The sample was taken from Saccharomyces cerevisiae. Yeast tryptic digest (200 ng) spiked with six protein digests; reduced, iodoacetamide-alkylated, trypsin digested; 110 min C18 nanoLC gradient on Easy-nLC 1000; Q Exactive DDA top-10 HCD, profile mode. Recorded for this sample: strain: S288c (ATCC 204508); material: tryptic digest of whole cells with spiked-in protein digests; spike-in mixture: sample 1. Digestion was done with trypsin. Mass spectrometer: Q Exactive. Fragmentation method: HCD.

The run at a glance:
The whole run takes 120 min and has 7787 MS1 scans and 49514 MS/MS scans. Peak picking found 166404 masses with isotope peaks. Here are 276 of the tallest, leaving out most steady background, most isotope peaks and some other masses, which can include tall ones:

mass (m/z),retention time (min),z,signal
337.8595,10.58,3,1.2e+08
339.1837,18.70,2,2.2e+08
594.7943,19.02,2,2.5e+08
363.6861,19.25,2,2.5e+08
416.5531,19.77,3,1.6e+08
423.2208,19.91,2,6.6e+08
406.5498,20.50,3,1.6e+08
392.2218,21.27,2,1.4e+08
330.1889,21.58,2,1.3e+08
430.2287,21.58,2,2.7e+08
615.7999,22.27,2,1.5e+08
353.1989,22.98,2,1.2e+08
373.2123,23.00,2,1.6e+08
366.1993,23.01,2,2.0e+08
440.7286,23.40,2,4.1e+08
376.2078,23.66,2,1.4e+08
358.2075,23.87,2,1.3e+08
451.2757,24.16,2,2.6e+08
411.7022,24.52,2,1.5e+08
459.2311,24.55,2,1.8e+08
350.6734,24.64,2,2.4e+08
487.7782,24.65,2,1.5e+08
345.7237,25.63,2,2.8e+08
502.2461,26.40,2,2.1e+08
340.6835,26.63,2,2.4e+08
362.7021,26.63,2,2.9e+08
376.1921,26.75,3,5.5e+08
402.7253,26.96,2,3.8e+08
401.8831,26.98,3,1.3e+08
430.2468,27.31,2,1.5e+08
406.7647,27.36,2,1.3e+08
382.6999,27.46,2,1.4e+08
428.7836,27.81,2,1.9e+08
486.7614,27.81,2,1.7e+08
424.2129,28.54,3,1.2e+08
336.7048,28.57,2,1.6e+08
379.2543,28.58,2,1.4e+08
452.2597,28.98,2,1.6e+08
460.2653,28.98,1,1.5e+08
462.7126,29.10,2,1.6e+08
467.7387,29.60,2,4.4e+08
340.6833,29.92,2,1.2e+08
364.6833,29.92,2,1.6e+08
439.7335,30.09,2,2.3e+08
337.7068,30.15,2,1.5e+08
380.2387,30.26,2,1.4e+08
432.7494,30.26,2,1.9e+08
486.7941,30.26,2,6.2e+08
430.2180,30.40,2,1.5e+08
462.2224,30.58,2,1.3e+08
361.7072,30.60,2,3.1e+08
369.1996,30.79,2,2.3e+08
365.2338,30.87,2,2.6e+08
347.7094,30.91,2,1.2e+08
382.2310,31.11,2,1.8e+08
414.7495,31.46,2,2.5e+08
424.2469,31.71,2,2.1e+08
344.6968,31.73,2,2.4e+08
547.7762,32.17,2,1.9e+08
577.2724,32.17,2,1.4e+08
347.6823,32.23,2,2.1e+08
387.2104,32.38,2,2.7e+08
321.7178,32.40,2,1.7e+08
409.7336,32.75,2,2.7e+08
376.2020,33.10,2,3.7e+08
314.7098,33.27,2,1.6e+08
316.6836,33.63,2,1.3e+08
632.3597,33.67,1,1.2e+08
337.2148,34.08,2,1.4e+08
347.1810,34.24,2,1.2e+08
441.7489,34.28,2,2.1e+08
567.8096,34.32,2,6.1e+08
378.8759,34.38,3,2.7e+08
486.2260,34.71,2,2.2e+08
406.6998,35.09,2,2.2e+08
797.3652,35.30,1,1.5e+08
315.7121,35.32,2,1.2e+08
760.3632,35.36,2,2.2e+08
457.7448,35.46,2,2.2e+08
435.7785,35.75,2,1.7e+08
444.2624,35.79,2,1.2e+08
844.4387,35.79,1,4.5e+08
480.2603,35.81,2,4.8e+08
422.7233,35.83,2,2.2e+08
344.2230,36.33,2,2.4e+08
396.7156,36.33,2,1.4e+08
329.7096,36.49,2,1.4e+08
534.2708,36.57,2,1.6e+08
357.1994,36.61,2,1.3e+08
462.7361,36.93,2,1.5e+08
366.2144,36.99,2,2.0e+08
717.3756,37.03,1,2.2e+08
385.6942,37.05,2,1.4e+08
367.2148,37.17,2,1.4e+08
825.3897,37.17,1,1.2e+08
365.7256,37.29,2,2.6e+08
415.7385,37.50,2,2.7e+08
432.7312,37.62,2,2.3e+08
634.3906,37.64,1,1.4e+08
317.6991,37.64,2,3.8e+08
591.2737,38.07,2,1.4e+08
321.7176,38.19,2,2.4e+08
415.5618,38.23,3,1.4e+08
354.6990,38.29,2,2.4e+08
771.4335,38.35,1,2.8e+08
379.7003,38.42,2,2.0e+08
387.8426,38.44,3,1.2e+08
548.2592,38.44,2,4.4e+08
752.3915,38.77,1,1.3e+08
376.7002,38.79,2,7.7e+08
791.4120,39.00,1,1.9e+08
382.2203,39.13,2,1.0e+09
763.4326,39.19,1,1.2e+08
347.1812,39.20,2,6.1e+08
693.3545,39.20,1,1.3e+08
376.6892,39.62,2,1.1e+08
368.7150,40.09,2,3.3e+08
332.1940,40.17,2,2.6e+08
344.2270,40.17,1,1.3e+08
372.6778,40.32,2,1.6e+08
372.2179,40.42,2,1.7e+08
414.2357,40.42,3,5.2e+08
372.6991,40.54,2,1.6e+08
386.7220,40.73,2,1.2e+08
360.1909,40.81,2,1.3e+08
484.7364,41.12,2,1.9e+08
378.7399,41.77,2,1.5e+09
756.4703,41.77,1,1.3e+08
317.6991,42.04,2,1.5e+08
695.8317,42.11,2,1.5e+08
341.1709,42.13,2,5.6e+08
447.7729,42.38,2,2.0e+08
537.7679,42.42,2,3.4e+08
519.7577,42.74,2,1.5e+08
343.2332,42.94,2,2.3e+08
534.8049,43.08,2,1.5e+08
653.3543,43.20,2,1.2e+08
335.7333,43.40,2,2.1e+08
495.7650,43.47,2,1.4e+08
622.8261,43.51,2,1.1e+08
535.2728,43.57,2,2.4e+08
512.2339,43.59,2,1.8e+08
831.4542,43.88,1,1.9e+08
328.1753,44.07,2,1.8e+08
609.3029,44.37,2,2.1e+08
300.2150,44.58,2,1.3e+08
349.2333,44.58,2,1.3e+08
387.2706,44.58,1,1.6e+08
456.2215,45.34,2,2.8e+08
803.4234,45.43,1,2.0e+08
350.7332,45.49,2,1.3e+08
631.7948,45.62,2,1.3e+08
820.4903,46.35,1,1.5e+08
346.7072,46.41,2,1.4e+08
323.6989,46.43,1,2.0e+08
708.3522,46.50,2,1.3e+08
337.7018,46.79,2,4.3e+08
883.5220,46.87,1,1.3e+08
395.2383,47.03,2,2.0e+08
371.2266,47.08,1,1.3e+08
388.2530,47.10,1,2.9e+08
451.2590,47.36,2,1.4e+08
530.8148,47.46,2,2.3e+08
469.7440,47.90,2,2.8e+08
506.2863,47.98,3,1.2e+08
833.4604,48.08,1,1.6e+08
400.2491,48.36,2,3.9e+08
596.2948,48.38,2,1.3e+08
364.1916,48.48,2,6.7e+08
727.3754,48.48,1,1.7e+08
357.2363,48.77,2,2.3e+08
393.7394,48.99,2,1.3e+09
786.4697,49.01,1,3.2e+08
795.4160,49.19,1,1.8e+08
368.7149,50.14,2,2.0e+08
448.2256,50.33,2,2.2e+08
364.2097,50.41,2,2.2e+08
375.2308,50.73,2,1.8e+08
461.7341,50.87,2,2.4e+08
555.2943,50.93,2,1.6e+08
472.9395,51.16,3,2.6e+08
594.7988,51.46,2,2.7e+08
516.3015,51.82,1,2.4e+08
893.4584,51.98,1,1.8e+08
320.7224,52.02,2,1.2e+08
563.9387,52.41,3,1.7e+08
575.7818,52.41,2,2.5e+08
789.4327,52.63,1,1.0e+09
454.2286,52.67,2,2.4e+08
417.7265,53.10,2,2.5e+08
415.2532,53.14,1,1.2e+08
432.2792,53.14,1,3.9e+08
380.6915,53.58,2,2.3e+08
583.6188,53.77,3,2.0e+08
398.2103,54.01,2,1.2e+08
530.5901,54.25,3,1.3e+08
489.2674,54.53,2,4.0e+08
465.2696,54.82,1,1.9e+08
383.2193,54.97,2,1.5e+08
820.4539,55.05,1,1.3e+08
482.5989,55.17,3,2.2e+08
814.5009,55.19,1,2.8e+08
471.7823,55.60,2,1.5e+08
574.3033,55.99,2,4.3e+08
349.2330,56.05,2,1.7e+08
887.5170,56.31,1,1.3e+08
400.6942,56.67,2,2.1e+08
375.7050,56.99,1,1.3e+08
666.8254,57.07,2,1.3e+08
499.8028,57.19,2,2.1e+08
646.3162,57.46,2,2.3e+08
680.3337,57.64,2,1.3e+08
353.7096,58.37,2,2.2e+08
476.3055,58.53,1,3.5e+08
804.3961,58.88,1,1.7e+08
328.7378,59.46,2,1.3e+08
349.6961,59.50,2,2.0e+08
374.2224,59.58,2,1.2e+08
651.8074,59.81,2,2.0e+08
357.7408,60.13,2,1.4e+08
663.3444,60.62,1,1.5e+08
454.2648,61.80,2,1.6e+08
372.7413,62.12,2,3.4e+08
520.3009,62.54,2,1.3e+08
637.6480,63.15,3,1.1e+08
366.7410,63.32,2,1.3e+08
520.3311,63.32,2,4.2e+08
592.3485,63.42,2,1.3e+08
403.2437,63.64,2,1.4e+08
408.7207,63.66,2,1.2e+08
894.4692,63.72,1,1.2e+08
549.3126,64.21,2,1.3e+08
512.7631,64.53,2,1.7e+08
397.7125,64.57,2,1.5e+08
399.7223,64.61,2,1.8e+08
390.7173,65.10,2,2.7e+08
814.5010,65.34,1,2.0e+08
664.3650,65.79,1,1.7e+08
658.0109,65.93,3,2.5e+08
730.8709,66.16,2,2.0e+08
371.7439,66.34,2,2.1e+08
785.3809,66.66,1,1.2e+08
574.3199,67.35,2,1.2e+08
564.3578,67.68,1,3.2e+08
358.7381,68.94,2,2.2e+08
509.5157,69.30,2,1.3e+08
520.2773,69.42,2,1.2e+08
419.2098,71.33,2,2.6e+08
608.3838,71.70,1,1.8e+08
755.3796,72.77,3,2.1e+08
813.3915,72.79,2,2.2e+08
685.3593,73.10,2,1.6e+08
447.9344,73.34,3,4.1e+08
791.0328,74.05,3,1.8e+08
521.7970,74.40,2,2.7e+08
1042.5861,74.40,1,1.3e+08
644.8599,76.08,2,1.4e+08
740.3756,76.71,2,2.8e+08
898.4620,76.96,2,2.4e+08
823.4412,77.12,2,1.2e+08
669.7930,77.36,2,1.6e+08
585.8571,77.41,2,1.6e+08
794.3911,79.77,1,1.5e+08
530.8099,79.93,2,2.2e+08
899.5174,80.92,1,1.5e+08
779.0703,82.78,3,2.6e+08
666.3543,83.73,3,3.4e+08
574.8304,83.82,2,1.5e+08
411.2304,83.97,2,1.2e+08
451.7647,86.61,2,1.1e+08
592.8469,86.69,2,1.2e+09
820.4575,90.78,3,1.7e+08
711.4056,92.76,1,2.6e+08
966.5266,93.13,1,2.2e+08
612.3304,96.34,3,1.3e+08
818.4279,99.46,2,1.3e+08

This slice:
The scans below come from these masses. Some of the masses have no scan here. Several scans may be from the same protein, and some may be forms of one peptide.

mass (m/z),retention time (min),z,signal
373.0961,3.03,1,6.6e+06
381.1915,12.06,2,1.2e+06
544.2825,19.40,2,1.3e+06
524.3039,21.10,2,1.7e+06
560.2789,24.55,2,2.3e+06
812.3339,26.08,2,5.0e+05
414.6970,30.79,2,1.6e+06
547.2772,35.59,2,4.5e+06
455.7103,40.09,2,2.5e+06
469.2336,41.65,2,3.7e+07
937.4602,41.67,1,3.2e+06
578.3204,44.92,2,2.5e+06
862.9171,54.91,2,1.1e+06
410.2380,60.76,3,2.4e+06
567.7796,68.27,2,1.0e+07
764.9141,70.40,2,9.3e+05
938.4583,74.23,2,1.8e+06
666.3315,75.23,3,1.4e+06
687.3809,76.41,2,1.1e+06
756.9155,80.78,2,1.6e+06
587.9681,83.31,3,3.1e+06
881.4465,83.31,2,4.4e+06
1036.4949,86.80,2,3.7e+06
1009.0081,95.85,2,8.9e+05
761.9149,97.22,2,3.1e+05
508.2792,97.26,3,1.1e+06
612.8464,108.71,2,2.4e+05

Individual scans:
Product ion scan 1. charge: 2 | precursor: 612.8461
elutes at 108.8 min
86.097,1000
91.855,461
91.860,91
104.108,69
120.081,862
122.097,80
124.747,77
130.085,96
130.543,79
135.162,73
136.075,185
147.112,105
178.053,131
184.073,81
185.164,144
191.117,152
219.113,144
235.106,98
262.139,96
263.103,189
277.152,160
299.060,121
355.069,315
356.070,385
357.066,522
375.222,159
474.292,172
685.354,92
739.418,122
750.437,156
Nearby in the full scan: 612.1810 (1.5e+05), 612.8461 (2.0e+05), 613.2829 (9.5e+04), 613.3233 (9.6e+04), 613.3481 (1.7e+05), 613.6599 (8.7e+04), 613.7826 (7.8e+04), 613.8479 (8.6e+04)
Proposed peptides:
* FDLVYLVLDK, confident
Source protein: DNA replication licensing factor MCM4 (MCM4, P30665)
Peaks accounted for: 147.112 [y1], 262.139 [y2], 375.222 [y3], 474.292 [y4], 750.437 [y6], 263.103 [b2], 130.085 [y1-NH3], 235.106 [a2], 277.152 [int. YL], 86.097 [immonium L/I], 120.081 [immonium F], 136.075 [immonium Y]

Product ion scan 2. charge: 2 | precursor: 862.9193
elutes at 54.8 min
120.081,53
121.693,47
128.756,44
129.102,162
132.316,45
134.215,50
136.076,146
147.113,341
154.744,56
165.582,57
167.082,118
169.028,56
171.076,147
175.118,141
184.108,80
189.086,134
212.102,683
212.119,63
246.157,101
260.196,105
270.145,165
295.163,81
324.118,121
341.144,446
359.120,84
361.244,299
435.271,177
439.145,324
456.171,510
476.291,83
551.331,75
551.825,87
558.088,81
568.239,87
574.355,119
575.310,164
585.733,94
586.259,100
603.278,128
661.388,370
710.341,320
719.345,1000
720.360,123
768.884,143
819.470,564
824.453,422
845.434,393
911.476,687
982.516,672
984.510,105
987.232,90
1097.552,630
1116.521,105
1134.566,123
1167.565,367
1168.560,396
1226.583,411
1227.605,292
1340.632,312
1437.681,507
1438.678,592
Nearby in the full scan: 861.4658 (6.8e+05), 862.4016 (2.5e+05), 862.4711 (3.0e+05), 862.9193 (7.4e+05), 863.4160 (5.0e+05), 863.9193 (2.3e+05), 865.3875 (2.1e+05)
Proposed peptides:
* TSVPNEDASYSNVTIK, confident
Source protein: Protein MLP1 (MLP1, Q02455)
Peaks accounted for: 147.113 [y1], 260.196 [y2], 361.244 [y3], 574.355 [y5], 661.388 [y6], 824.453 [y7], 911.476 [y8], 982.516 [y9], 1097.552 [y10], 1226.583 [y11], 1340.632 [y12], 1437.681 [y13], 719.345 [y13++], 768.884 [y14++], 189.086 [b2], 129.102 [y1-H2O], 710.341 [y13-H2O++], 171.076 [b2-H2O], 270.145 [b3-H2O], 184.108 [int. PN-CO], 212.102 [int. PN], 341.144 [int. PNE], 359.120 [int. NED], 456.171 [int. PNED], 136.076 [immonium Y], 1438.678 [y13 13C]

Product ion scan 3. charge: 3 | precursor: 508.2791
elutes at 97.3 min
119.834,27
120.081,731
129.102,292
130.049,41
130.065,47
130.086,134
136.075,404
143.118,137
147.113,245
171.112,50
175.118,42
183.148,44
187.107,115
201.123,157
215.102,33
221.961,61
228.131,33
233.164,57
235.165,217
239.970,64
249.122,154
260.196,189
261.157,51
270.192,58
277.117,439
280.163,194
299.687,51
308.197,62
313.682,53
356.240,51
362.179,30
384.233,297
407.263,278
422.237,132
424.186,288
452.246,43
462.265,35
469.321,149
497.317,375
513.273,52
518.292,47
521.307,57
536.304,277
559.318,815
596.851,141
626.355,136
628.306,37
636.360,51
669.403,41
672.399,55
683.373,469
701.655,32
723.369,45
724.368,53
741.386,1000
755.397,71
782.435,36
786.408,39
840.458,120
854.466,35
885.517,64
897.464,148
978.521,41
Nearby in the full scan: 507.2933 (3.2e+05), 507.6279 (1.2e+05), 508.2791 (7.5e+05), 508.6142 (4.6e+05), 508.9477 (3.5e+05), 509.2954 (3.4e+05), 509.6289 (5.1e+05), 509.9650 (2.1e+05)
Proposed peptides:
* IRNLEDVFEFIK, confident
Source protein: Protein disulfide-isomerase EUG1 (EUG1, P32474)
Peaks accounted for: 147.113 [y1], 260.196 [y2], 407.263 [y3], 536.304 [y4], 683.373 [y5], 782.435 [y6], 897.464 [y7], 270.192 [b2], 384.233 [b3], 497.317 [b4], 626.355 [b5], 313.682 [b5++], 741.386 [b6], 840.458 [b7], 129.102 [y1-H2O], 130.086 [y1-NH3], 518.292 [y4-H2O], 723.369 [b6-H2O], 724.368 [b6-NH3], 356.240 [a3], 469.321 [a4], 187.107 [int. DV-CO], 215.102 [int. DV], 228.131 [int. NL], 233.164 [int. FI-CO], 249.122 [int. FE-CO], 261.157 [int. FI], 277.117 [int. FE], 424.186 [int. FEF], 513.273 [int. RNLE], 120.081 [immonium F]

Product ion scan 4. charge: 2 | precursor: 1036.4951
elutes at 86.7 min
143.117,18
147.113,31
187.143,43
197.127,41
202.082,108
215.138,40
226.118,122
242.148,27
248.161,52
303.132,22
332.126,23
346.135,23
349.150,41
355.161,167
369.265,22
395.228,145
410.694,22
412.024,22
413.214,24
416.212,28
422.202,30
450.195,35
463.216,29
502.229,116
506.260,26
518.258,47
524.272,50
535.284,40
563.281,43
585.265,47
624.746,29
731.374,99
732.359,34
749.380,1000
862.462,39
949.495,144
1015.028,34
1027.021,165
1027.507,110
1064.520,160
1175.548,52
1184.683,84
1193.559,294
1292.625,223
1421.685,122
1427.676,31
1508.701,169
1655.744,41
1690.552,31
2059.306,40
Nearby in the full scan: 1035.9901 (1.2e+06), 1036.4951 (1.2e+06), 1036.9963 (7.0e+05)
Proposed peptides: no peptide assigned

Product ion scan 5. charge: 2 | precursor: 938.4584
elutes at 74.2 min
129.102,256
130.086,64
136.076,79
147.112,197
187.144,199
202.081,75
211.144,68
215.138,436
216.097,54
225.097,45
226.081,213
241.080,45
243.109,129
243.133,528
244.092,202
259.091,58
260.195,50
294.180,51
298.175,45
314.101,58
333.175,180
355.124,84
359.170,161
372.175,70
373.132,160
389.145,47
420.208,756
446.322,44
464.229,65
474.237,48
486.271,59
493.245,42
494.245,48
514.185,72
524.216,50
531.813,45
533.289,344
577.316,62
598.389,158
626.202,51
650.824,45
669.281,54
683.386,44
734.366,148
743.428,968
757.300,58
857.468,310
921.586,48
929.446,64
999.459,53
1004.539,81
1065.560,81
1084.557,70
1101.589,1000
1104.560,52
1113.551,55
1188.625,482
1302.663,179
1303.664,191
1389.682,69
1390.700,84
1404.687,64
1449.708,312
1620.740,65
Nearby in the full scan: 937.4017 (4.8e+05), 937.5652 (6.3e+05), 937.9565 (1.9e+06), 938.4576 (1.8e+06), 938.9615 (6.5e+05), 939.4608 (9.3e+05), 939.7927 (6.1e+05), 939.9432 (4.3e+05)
Proposed peptides:
* IEENSNSPFNPLLSGEK via the M+1 peak, confident
Source protein: Protein MLP1 (MLP1, Q02455)
Peaks accounted for: 147.112 [y1], 333.175 [y3], 420.208 [y4], 533.289 [y5], 743.428 [y7], 857.468 [y8], 1004.539 [y9], 1101.589 [y10], 1188.625 [y11], 1302.663 [y12], 1389.682 [y13], 243.133 [b2], 372.175 [b3], 129.102 [y1-H2O], 130.086 [y1-NH3], 1084.557 [y10-NH3], 669.281 [b6-H2O], 757.300 [b7-NH3], 215.138 [a2], 929.446 [precursor-NH3++], 202.081 [int. NS], 211.144 [int. PL], 216.097 [int. EN-CO], 226.081 [int. EN-H2O], 241.080 [int. EE-H2O], 244.092 [int. EN], 259.091 [int. EE], 355.124 [int. EEN-H2O], 359.170 [int. PFN], 373.132 [int. EEN], 1303.664 [y12 13C]

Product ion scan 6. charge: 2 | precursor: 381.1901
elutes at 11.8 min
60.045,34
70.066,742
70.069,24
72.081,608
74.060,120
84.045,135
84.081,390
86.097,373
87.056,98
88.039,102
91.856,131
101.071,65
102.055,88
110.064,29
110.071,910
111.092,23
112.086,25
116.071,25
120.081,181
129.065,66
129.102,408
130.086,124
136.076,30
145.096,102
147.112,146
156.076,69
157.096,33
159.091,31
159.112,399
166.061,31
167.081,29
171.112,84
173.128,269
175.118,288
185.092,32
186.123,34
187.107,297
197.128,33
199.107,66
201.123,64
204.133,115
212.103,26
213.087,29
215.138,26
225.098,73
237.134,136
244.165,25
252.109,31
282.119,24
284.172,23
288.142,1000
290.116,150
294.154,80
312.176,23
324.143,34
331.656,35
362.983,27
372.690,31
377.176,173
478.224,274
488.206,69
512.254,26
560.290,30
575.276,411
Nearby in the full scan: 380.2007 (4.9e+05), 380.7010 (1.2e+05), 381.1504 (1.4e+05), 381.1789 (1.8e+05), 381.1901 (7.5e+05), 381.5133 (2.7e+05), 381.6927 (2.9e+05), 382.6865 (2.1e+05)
Proposed peptides:
* VSPTSDR, probable
Source protein: Aconitate hydratase, mitochondrial (ACO1, P19414)
Peaks accounted for: 175.118 [y1], 377.176 [y3], 478.224 [y4], 575.276 [y5], 288.142 [y5++], 331.656 [y6++], 187.107 [b2], 159.112 [a2], 157.096 [int. SP-CO], 167.081 [int. SP-H2O], 171.112 [int. PT-CO], 185.092 [int. SP], 199.107 [int. PT], 60.045 [immonium S], 70.066 [immonium P], 72.081 [immonium V], 74.060 [immonium T], 88.039 [immonium D], 112.086 [immonium R-NH3]

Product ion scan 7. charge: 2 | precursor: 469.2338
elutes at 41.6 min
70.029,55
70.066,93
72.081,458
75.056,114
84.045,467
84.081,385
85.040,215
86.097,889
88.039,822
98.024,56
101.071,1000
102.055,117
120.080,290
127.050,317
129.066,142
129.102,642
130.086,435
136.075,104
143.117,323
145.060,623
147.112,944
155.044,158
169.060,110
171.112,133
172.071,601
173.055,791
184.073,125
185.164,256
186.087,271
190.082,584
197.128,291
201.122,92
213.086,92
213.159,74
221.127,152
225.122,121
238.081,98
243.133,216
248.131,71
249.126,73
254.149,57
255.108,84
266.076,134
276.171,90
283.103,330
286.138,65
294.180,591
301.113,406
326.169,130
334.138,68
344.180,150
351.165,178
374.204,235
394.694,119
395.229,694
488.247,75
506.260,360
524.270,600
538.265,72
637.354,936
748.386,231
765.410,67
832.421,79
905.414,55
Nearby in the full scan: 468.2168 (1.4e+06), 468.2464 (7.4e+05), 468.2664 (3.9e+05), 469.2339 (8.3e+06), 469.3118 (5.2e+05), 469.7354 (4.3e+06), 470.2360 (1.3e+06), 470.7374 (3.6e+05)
Proposed peptides:
* DGQLETFK, confident
Source protein: Aconitate hydratase, mitochondrial (ACO1, P19414)
Peaks accounted for: 147.112 [y1], 294.180 [y2], 395.229 [y3], 524.270 [y4], 637.354 [y5], 765.410 [y6], 173.055 [b2], 301.113 [b3], 129.102 [y1-H2O], 130.086 [y1-NH3], 276.171 [y2-H2O], 506.260 [y4-H2O], 748.386 [y6-NH3], 374.204 [y6-H2O++], 155.044 [b2-H2O], 283.103 [b3-H2O], 88.039 [a1], 145.060 [a2], 186.087 [int. GQ], 225.122 [int. LE-H2O], 243.133 [int. LE], 326.169 [int. LET-H2O], 344.180 [int. LET], 84.045 [immonium E-H2O], 84.081 [immonium K-NH3], 86.097 [immonium L/I], 101.071 [immonium Q], 102.055 [immonium E], 120.080 [immonium F]

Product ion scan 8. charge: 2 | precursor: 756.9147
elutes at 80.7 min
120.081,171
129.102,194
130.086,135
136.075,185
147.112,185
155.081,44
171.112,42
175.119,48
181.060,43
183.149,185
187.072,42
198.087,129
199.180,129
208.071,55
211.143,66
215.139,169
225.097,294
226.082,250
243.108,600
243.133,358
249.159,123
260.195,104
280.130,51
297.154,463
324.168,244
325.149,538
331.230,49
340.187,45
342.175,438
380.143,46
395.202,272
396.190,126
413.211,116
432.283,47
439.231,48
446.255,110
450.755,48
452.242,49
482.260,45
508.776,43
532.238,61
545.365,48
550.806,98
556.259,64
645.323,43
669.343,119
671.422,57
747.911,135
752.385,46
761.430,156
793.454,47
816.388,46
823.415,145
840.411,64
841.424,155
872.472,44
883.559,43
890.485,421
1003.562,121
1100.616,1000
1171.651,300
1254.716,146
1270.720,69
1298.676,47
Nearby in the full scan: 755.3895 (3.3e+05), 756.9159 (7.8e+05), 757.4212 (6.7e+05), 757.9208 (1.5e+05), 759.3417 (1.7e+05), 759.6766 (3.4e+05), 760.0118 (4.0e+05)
Proposed peptides:
* QNVAPIESELTALK, confident
Source protein: Protein MLP1 (MLP1, Q02455)
Peaks accounted for: 147.112 [y1], 260.195 [y2], 331.230 [y3], 432.283 [y4], 545.365 [y5], 761.430 [y7], 890.485 [y8], 1003.562 [y9], 1100.616 [y10], 550.806 [y10++], 1171.651 [y11], 1270.720 [y12], 243.108 [b2], 342.175 [b3], 413.211 [b4], 752.385 [b7], 129.102 [y1-H2O], 130.086 [y1-NH3], 872.472 [y8-H2O], 225.097 [b2-H2O], 226.082 [b2-NH3], 324.168 [b3-H2O], 325.149 [b3-NH3], 395.202 [b4-H2O], 396.190 [b4-NH3], 747.911 [precursor-H2O++], 171.112 [int. VA], 183.149 [int. PI-CO], 211.143 [int. PI], 215.139 [int. LT], 243.133 [int. IE], 340.187 [int. PIE], 556.259 [int. PIESE], 669.343 [int. PIESEL]

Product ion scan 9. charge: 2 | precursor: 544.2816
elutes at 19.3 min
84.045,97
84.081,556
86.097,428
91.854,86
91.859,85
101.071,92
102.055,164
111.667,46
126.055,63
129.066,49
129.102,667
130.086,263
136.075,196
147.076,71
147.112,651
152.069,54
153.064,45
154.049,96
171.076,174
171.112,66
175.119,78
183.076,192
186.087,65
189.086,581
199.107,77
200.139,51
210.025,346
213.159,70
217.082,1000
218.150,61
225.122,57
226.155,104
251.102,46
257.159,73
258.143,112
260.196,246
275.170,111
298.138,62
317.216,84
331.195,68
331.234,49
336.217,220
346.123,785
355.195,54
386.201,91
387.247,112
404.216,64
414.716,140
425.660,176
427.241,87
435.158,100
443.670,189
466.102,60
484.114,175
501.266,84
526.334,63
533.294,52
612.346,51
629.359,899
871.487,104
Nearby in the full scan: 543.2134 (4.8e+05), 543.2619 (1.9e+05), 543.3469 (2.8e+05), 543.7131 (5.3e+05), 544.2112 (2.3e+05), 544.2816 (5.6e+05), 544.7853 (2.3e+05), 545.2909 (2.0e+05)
Proposed peptides:
* SEEIPKEQK, confident
Source protein: Protein disulfide-isomerase EUG1 (EUG1, P32474)
Peaks accounted for: 147.112 [y1], 275.170 [y2], 404.216 [y3], 629.359 [y5], 871.487 [y7], 217.082 [b2], 346.123 [b3], 129.102 [y1-H2O], 130.086 [y1-NH3], 257.159 [y2-H2O], 258.143 [y2-NH3], 386.201 [y3-H2O], 427.241 [y7-H2O++], 189.086 [a2], 226.155 [int. PK], 355.195 [int. PKE], 84.045 [immonium E-H2O], 84.081 [immonium K-NH3], 86.097 [immonium L/I], 101.071 [immonium Q], 102.055 [immonium E]

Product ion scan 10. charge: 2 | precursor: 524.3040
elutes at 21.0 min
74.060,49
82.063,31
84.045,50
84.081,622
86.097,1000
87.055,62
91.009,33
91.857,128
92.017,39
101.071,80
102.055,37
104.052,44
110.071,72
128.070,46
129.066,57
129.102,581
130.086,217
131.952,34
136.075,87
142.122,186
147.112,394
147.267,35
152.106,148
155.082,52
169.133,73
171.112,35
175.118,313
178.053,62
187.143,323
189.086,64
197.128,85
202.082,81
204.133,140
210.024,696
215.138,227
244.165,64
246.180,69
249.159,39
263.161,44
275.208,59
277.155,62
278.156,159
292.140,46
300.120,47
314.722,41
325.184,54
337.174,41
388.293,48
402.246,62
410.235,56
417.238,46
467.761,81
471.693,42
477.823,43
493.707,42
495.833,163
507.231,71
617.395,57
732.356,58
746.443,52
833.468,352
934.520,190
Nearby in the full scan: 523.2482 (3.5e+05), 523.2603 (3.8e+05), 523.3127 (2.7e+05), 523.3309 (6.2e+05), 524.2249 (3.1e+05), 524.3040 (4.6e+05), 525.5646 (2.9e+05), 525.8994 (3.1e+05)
Proposed peptides:
* LTSETQLKK, confident
Source protein: Importin subunit beta-1 (KAP95, Q06142)
Peaks accounted for: 147.112 [y1], 275.208 [y2], 388.293 [y3], 617.395 [y5], 746.443 [y6], 833.468 [y7], 417.238 [y7++], 934.520 [y8], 467.761 [y8++], 215.138 [b2], 129.102 [y1-H2O], 130.086 [y1-NH3], 197.128 [b2-H2O], 187.143 [a2], 74.060 [immonium T], 84.045 [immonium E-H2O], 84.081 [immonium K-NH3], 86.097 [immonium L/I], 101.071 [immonium Q], 102.055 [immonium E]

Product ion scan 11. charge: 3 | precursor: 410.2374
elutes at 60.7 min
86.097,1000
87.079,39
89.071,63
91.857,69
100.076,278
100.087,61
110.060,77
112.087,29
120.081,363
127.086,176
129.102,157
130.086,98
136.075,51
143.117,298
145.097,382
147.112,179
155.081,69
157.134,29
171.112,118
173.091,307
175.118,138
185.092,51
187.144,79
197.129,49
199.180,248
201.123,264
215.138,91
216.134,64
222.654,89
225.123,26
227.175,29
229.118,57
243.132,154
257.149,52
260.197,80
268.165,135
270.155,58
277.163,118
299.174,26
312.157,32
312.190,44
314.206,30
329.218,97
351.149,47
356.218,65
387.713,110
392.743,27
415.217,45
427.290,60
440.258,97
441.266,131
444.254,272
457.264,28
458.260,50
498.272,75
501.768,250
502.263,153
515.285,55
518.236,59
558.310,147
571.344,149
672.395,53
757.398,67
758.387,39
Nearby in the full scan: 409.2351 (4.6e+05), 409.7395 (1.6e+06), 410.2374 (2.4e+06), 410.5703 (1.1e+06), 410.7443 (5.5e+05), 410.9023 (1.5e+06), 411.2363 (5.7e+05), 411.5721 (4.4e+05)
Proposed peptides:
* ILDISAGDLRR, confident
Source protein: Replication factor C subunit 2 (RFC2, P40348)
Peaks accounted for: 175.118 [y1], 222.654 [y3++], 387.713 [y7++], 444.254 [y8++], 501.768 [y9++], 558.310 [y10++], 227.175 [b2], 757.398 [y7-NH3], 199.180 [a2], 314.206 [a3], 86.097 [immonium L/I], 112.087 [immonium R-NH3]

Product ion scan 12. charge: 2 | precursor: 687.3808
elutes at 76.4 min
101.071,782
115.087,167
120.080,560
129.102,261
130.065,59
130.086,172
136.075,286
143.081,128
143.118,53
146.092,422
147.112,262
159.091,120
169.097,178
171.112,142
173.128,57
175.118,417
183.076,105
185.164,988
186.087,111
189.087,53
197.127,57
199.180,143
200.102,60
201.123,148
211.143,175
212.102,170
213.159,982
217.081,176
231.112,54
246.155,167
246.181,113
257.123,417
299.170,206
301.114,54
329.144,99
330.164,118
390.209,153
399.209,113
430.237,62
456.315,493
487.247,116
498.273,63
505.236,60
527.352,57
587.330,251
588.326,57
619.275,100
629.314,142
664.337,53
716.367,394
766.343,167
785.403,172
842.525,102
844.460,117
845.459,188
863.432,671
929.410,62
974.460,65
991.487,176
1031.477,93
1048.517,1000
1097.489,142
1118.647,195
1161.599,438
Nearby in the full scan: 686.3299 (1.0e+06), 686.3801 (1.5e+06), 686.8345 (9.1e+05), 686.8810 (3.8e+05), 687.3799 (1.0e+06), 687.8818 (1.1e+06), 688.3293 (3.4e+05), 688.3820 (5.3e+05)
Proposed peptides:
* VLLGQFENNLAR, confident
Source protein: Vacuolar protein sorting-associated protein 53 (VPS53, P47061)
Peaks accounted for: 175.118 [y1], 246.155 [y2], 587.330 [y5], 716.367 [y6], 863.432 [y7], 991.487 [y8], 1048.517 [y9], 1161.599 [y10], 213.159 [b2], 974.460 [y8-NH3], 487.247 [y8-H2O++], 185.164 [a2], 143.118 [int. LG-CO], 171.112 [int. LG], 186.087 [int. GQ], 299.170 [int. LGQ], 101.071 [immonium Q], 120.080 [immonium F]

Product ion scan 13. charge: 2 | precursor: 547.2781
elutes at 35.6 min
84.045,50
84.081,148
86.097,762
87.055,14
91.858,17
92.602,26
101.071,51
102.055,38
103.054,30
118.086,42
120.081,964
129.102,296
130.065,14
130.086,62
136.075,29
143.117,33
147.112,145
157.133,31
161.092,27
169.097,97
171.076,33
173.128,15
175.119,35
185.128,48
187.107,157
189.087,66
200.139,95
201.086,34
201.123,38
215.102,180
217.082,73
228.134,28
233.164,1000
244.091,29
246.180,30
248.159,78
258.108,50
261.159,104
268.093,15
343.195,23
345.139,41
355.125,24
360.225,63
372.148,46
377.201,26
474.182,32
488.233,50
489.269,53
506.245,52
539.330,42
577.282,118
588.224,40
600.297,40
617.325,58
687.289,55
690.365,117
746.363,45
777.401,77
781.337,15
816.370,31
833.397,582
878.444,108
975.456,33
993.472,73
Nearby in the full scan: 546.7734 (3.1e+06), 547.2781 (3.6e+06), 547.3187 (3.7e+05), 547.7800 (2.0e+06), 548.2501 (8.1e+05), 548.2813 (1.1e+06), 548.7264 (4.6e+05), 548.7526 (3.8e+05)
Proposed peptides:
* FISEQENVK, confident
Source protein: Replication factor C subunit 2 (RFC2, P40348)
Peaks accounted for: 147.112 [y1], 246.180 [y2], 360.225 [y3], 489.269 [y4], 617.325 [y5], 746.363 [y6], 833.397 [y7], 261.159 [b2], 129.102 [y1-H2O], 130.086 [y1-NH3], 343.195 [y3-NH3], 600.297 [y5-NH3], 816.370 [y7-NH3], 233.164 [a2], 173.128 [int. IS-CO], 189.087 [int. SE-CO], 201.123 [int. IS], 217.082 [int. SE], 244.091 [int. EN], 258.108 [int. EQ], 345.139 [int. SEQ], 372.148 [int. QEN], 474.182 [int. SEQE], 84.045 [immonium E-H2O], 84.081 [immonium K-NH3], 86.097 [immonium L/I], 87.055 [immonium N], 101.071 [immonium Q], 102.055 [immonium E], 120.081 [immonium F]

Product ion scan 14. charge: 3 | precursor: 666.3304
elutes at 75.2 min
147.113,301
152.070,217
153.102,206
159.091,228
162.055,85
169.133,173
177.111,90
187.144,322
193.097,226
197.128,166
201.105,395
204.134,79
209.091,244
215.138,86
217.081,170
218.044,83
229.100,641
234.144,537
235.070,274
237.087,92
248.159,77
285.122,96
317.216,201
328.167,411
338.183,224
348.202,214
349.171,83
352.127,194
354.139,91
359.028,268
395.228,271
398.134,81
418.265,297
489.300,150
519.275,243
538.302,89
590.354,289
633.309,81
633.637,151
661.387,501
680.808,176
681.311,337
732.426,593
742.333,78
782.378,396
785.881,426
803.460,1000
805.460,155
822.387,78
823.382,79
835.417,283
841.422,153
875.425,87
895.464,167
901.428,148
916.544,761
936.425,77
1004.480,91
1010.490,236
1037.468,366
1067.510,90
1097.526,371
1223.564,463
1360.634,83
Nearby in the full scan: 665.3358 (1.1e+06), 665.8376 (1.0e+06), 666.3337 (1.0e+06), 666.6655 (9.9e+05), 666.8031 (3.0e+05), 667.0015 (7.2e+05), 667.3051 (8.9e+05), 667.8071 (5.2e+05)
Proposed peptides:
* VPMVPIHWTNSSEGIDSK, confident
Source protein: GTP cyclohydrolase-2 (RIB1, P38066)
Peaks accounted for: 147.113 [y1], 234.144 [y2], 349.171 [y3], 519.275 [y5], 822.387 [y8], 936.425 [y9], 1037.468 [y10], 1223.564 [y11], 680.808 [y12++], 785.881 [y14++], 835.417 [y15++], 633.309 [y17+++], 197.128 [b2], 328.167 [b3], 169.133 [a2], 348.202 [int. PIH], 538.302 [int. PMVPI], 159.091 [immonium W]

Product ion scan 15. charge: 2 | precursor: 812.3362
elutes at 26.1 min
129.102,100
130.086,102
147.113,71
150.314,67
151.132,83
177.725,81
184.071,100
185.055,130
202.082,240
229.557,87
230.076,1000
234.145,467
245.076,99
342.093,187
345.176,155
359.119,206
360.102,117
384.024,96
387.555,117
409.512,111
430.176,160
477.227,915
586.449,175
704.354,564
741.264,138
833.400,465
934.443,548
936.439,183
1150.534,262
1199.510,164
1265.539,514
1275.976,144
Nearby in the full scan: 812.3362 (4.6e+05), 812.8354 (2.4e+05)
Proposed peptides:
* NDEDDTTENINESK, confident
Source protein: Protein MLP1 (MLP1, Q02455)
Peaks accounted for: 147.113 [y1], 234.145 [y2], 477.227 [y4], 704.354 [y6], 833.400 [y7], 934.443 [y8], 1150.534 [y10], 1265.539 [y11], 230.076 [b2], 359.119 [b3], 129.102 [y1-H2O], 130.086 [y1-NH3], 345.176 [y3-H2O], 342.093 [b3-NH3], 202.082 [a2], 245.076 [int. DE], 360.102 [int. DED]

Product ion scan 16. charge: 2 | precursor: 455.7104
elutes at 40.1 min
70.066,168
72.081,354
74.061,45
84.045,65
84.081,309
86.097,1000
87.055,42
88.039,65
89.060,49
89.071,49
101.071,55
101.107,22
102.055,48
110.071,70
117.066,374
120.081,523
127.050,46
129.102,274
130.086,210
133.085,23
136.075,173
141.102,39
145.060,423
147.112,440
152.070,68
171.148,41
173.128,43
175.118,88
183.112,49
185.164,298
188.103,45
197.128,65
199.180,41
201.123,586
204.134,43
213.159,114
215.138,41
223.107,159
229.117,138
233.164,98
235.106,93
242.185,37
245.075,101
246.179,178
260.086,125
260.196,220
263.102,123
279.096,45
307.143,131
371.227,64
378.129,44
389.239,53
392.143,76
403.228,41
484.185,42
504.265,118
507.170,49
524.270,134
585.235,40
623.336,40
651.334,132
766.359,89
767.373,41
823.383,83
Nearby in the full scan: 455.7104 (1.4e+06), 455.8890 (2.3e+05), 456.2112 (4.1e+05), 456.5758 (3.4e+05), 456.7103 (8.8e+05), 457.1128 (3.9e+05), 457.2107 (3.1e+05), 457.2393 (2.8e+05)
Proposed peptides:
* SGDFDEIK, confident
Source protein: Replication factor C subunit 2 (RFC2, P40348)
Peaks accounted for: 147.112 [y1], 260.196 [y2], 389.239 [y3], 504.265 [y4], 651.334 [y5], 766.359 [y6], 823.383 [y7], 145.060 [b2], 260.086 [b3], 129.102 [y1-H2O], 130.086 [y1-NH3], 242.185 [y2-H2O], 371.227 [y3-H2O], 127.050 [b2-H2O], 117.066 [a2], 235.106 [int. DF-CO], 245.075 [int. DE], 263.102 [int. DF], 378.129 [int. DFD], 392.143 [int. FDE], 507.170 [int. DFDE], 84.045 [immonium E-H2O], 84.081 [immonium K-NH3], 86.097 [immonium L/I], 88.039 [immonium D], 101.107 [immonium K], 102.055 [immonium E], 120.081 [immonium F]

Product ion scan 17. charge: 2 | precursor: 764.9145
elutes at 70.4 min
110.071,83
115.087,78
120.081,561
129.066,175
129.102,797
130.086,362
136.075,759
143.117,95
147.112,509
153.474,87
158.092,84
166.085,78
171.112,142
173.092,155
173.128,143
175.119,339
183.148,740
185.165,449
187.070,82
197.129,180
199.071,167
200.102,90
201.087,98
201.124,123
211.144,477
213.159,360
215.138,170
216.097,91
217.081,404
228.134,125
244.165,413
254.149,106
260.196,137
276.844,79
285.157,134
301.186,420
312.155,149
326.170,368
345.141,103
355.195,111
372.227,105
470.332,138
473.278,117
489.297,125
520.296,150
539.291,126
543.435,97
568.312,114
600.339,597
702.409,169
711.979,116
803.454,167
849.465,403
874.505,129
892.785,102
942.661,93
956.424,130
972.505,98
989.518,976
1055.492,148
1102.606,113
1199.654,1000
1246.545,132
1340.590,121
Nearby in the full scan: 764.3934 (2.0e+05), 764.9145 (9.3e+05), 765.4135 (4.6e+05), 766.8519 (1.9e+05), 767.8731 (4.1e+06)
Proposed peptides:
* ESIPLDATVQSAGIK, confident
Source protein: Polyphosphatidylinositol phosphatase INP52 (INP52, P50942)
Peaks accounted for: 147.112 [y1], 260.196 [y2], 702.409 [y7], 803.454 [y8], 874.505 [y9], 989.518 [y10], 1102.606 [y11], 1199.654 [y12], 600.339 [y12++], 217.081 [b2], 129.102 [y1-H2O], 130.086 [y1-NH3], 972.505 [y10-NH3], 199.071 [b2-H2O], 312.155 [b3-H2O], 216.097 [int. SAG], 326.170 [int. PLD]

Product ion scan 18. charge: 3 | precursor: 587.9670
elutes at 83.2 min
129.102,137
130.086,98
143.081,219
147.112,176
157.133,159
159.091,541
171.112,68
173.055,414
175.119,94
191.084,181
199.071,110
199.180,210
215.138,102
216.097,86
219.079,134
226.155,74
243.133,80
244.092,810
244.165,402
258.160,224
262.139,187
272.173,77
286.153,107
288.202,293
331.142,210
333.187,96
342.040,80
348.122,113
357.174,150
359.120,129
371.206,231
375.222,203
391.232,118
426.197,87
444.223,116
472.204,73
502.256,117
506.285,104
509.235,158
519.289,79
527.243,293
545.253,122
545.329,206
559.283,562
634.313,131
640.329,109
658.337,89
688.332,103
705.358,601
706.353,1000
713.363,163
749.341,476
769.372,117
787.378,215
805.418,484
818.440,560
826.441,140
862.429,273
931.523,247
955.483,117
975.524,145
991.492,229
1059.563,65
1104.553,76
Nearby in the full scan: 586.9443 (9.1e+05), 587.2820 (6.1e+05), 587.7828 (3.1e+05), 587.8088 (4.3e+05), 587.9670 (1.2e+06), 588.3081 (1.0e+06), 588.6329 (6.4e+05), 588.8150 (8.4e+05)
Proposed peptides:
* PTSGTTIELIDDQFPK, confident
Source protein: Acyl-CoA desaturase 1 (OLE1, P21147)
Peaks accounted for: 147.112 [y1], 244.165 [y2], 391.232 [y3], 519.289 [y4], 634.313 [y5], 749.341 [y6], 862.429 [y7], 1104.553 [y9], 545.253 [b6], 658.337 [b7], 787.378 [b8], 129.102 [y1-H2O], 130.086 [y1-NH3], 226.155 [y2-H2O], 426.197 [b5-H2O], 527.243 [b6-H2O], 640.329 [b7-H2O], 769.372 [b8-H2O], 171.112 [a2], 359.120 [int. DDQ], 472.204 [int. IDDQ]

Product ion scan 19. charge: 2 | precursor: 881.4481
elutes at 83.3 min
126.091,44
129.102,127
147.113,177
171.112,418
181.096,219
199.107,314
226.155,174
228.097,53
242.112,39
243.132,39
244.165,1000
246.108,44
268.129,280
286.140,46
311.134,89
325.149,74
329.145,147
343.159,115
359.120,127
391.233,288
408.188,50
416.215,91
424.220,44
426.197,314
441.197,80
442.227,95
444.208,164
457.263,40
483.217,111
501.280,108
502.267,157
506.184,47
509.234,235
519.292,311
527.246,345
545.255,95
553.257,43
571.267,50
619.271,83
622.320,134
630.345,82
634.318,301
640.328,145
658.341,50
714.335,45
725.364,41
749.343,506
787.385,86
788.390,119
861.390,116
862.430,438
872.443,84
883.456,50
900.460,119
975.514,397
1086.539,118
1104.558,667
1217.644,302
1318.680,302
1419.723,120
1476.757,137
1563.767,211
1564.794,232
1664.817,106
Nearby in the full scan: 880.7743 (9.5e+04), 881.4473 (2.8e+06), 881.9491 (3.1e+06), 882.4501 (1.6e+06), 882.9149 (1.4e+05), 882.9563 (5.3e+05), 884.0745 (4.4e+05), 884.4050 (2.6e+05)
Same neutral mass as scan 18, in a different charge state and at about the same time. Recurring here: that scan's y1, y2, y3, y4, y5, y6, y7 and y9.
Proposed peptides:
* PTSGTTIELIDDQFPK, confident
Source protein: Acyl-CoA desaturase 1 (OLE1, P21147)
Peaks accounted for: 147.113 [y1], 244.165 [y2], 391.233 [y3], 519.292 [y4], 634.318 [y5], 749.343 [y6], 862.430 [y7], 975.514 [y8], 1104.558 [y9], 1217.644 [y10], 1318.680 [y11], 1419.723 [y12], 1476.757 [y13], 1563.767 [y14], 1664.817 [y15], 199.107 [b2], 286.140 [b3], 343.159 [b4], 444.208 [b5], 545.255 [b6], 658.341 [b7], 787.385 [b8], 900.460 [b9], 129.102 [y1-H2O], 226.155 [y2-H2O], 501.280 [y4-H2O], 502.267 [y4-NH3], 1086.539 [y9-H2O], 181.096 [b2-H2O], 268.129 [b3-H2O], 325.149 [b4-H2O], 426.197 [b5-H2O], 527.246 [b6-H2O], 640.328 [b7-H2O], 171.112 [a2], 416.215 [a5], 630.345 [a7], 872.443 [precursor-H2O++], 228.097 [int. TSG-H2O], 243.132 [int. IE], 246.108 [int. TSG], 359.120 [int. DDQ], 457.263 [int. TIEL], 506.184 [int. DDQF]

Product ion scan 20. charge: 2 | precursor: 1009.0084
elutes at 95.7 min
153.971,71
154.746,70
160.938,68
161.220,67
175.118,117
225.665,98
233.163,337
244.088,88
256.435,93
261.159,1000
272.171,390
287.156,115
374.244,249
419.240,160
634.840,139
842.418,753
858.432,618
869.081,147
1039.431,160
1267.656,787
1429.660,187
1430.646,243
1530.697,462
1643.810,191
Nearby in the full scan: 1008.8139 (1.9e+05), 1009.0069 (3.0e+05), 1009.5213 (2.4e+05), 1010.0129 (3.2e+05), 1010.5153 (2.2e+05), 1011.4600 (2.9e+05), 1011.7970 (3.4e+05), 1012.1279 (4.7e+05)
Proposed peptides:
* LFILTSNNNGTPYYFPR, confident
Source protein: Small ribosomal subunit protein mS42 (RSM26, P47141)
Peaks accounted for: 175.118 [y1], 272.171 [y2], 419.240 [y3], 842.418 [y6], 1429.660 [y12], 1530.697 [y13], 261.159 [b2], 374.244 [b3], 233.163 [a2]

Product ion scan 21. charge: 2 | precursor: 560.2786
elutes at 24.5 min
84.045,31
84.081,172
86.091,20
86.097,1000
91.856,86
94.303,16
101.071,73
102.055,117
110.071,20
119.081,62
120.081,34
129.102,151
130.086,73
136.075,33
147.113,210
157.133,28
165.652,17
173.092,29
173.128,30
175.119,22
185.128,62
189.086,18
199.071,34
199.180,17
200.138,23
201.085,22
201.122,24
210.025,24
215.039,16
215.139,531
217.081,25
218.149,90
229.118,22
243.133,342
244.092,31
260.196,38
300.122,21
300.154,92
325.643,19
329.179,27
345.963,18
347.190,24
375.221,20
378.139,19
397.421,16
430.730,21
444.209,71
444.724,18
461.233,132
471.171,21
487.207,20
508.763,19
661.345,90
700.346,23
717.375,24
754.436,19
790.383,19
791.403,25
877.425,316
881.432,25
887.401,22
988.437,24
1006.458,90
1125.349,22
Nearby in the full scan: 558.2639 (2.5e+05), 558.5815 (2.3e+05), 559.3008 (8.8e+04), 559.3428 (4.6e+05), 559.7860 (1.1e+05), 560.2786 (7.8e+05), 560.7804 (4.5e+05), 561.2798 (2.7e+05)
Proposed peptides:
* IESETVNEAK, confident
Source protein: Protein MLP1 (MLP1, Q02455)
Peaks accounted for: 147.113 [y1], 218.149 [y2], 347.190 [y3], 461.233 [y4], 661.345 [y6], 790.383 [y7], 877.425 [y8], 1006.458 [y9], 243.133 [b2], 129.102 [y1-H2O], 130.086 [y1-NH3], 200.138 [y2-H2O], 201.122 [y2-NH3], 329.179 [y3-H2O], 444.209 [y4-NH3], 988.437 [y9-H2O], 215.139 [a2], 173.092 [int. EA-CO], 189.086 [int. ES-CO], 199.071 [int. ES-H2O], 201.085 [int. EA], 217.081 [int. ES], 244.092 [int. NE], 84.045 [immonium E-H2O], 84.081 [immonium K-NH3], 86.097 [immonium L/I], 102.055 [immonium E]

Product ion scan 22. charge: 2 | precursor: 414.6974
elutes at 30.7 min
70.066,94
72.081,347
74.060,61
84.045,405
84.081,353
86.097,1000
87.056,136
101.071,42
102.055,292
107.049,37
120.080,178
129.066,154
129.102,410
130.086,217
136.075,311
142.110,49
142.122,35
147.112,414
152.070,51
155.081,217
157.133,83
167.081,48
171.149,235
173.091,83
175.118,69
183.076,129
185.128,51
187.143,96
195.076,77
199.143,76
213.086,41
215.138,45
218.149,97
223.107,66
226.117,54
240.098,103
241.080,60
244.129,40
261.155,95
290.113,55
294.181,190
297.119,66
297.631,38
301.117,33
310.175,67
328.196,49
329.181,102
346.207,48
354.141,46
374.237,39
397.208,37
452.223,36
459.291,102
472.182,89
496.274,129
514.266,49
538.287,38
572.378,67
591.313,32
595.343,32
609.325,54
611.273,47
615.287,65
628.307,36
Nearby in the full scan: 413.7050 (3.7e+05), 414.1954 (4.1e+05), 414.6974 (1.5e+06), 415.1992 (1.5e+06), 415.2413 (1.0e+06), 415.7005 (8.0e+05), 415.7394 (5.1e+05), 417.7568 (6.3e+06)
Proposed peptides:
* EANGYFK, probable
Source protein: Cys-Gly metallodipeptidase DUG1 (DUG1, P43616)
Peaks accounted for: 147.112 [y1], 294.181 [y2], 514.266 [y4], 628.307 [y5], 129.102 [y1-H2O], 130.086 [y1-NH3], 611.273 [y5-NH3], 183.076 [b2-H2O], 297.119 [b3-H2O], 354.141 [b4-H2O], 102.055 [a1], 173.091 [a2], 84.045 [immonium E-H2O], 84.081 [immonium K-NH3], 87.056 [immonium N], 120.080 [immonium F], 136.075 [immonium Y]

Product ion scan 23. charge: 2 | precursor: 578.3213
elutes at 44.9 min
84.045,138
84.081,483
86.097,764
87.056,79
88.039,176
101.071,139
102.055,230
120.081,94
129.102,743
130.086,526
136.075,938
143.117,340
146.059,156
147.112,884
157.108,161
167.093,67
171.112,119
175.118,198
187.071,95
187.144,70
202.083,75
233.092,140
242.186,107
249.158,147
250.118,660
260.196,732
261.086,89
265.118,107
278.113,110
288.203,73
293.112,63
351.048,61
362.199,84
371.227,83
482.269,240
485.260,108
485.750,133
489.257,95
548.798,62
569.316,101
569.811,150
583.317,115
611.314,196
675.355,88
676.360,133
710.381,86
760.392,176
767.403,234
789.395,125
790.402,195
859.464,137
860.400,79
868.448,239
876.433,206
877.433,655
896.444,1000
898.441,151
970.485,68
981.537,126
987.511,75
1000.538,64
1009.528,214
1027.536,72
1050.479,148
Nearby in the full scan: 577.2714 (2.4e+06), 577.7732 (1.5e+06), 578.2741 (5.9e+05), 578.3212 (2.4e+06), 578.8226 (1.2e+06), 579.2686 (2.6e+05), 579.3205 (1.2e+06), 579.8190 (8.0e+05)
Proposed peptides:
* RPIDEVGELK, confident
Source protein: Protein MLP1 (MLP1, Q02455)
Peaks accounted for: 147.112 [y1], 260.196 [y2], 789.395 [y7], 482.269 [b4], 611.314 [b5], 710.381 [b6], 767.403 [b7], 896.444 [b8], 1009.528 [b9], 129.102 [y1-H2O], 130.086 [y1-NH3], 242.186 [y2-H2O], 371.227 [y3-H2O], 583.317 [a5], 868.448 [a8], 981.537 [a9], 569.316 [precursor-H2O++], 569.811 [precursor-NH3++], 84.045 [immonium E-H2O], 84.081 [immonium K-NH3], 86.097 [immonium L/I], 88.039 [immonium D], 102.055 [immonium E]

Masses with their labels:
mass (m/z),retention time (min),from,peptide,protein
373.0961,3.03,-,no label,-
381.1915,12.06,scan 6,VSPTSDR,ACO1
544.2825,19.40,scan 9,SEEIPKEQK,EUG1
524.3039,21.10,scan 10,LTSETQLKK,KAP95
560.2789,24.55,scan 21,IESETVNEAK,MLP1
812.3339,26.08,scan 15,NDEDDTTENINESK,MLP1
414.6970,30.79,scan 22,EANGYFK,DUG1
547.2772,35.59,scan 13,FISEQENVK,RFC2
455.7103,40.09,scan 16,SGDFDEIK,RFC2
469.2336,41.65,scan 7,DGQLETFK,ACO1
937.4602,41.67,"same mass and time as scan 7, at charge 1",DGQLETFK,ACO1
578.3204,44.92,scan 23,RPIDEVGELK,MLP1
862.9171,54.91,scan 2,TSVPNEDASYSNVTIK,MLP1
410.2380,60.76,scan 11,ILDISAGDLRR,RFC2
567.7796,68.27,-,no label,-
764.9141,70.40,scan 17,ESIPLDATVQSAGIK,INP52
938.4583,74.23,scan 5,IEENSNSPFNPLLSGEK via the M+1 peak,MLP1
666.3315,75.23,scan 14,VPMVPIHWTNSSEGIDSK,RIB1
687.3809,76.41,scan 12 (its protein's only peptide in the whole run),VLLGQFENNLAR,VPS53 (rests on one peptide)
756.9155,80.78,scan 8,QNVAPIESELTALK,MLP1
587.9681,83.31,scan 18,PTSGTTIELIDDQFPK,OLE1
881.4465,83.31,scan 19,PTSGTTIELIDDQFPK,OLE1
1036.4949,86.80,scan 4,no label,-
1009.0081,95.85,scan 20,LFILTSNNNGTPYYFPR,RSM26
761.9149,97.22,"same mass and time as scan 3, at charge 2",IRNLEDVFEFIK,EUG1
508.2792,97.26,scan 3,IRNLEDVFEFIK,EUG1
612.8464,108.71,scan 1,FDLVYLVLDK,MCM4

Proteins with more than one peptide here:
- Scans 2, 5, 8, 15, 21 and 23: 6 peptides of Protein MLP1 (MLP1, Q02455). These scans cover residues 574-583, 612-627, 1249-1262, 1697-1713 and 1831-1854 of its 1875 residues.
- Scans 3 and 9: 2 peptides of Protein disulfide-isomerase EUG1 (EUG1, P32474). These scans cover residues 366-374 and 472-483 of its 517 residues.
- Scans 6 and 7: 2 peptides of Aconitate hydratase, mitochondrial (ACO1, P19414). These scans cover residues 427-434 and 555-561 of its 778 residues.
- Scans 11, 13 and 16: 3 peptides of Replication factor C subunit 2 (RFC2, P40348). These scans cover residues 203-211, 220-230 and 277-284 of its 353 residues.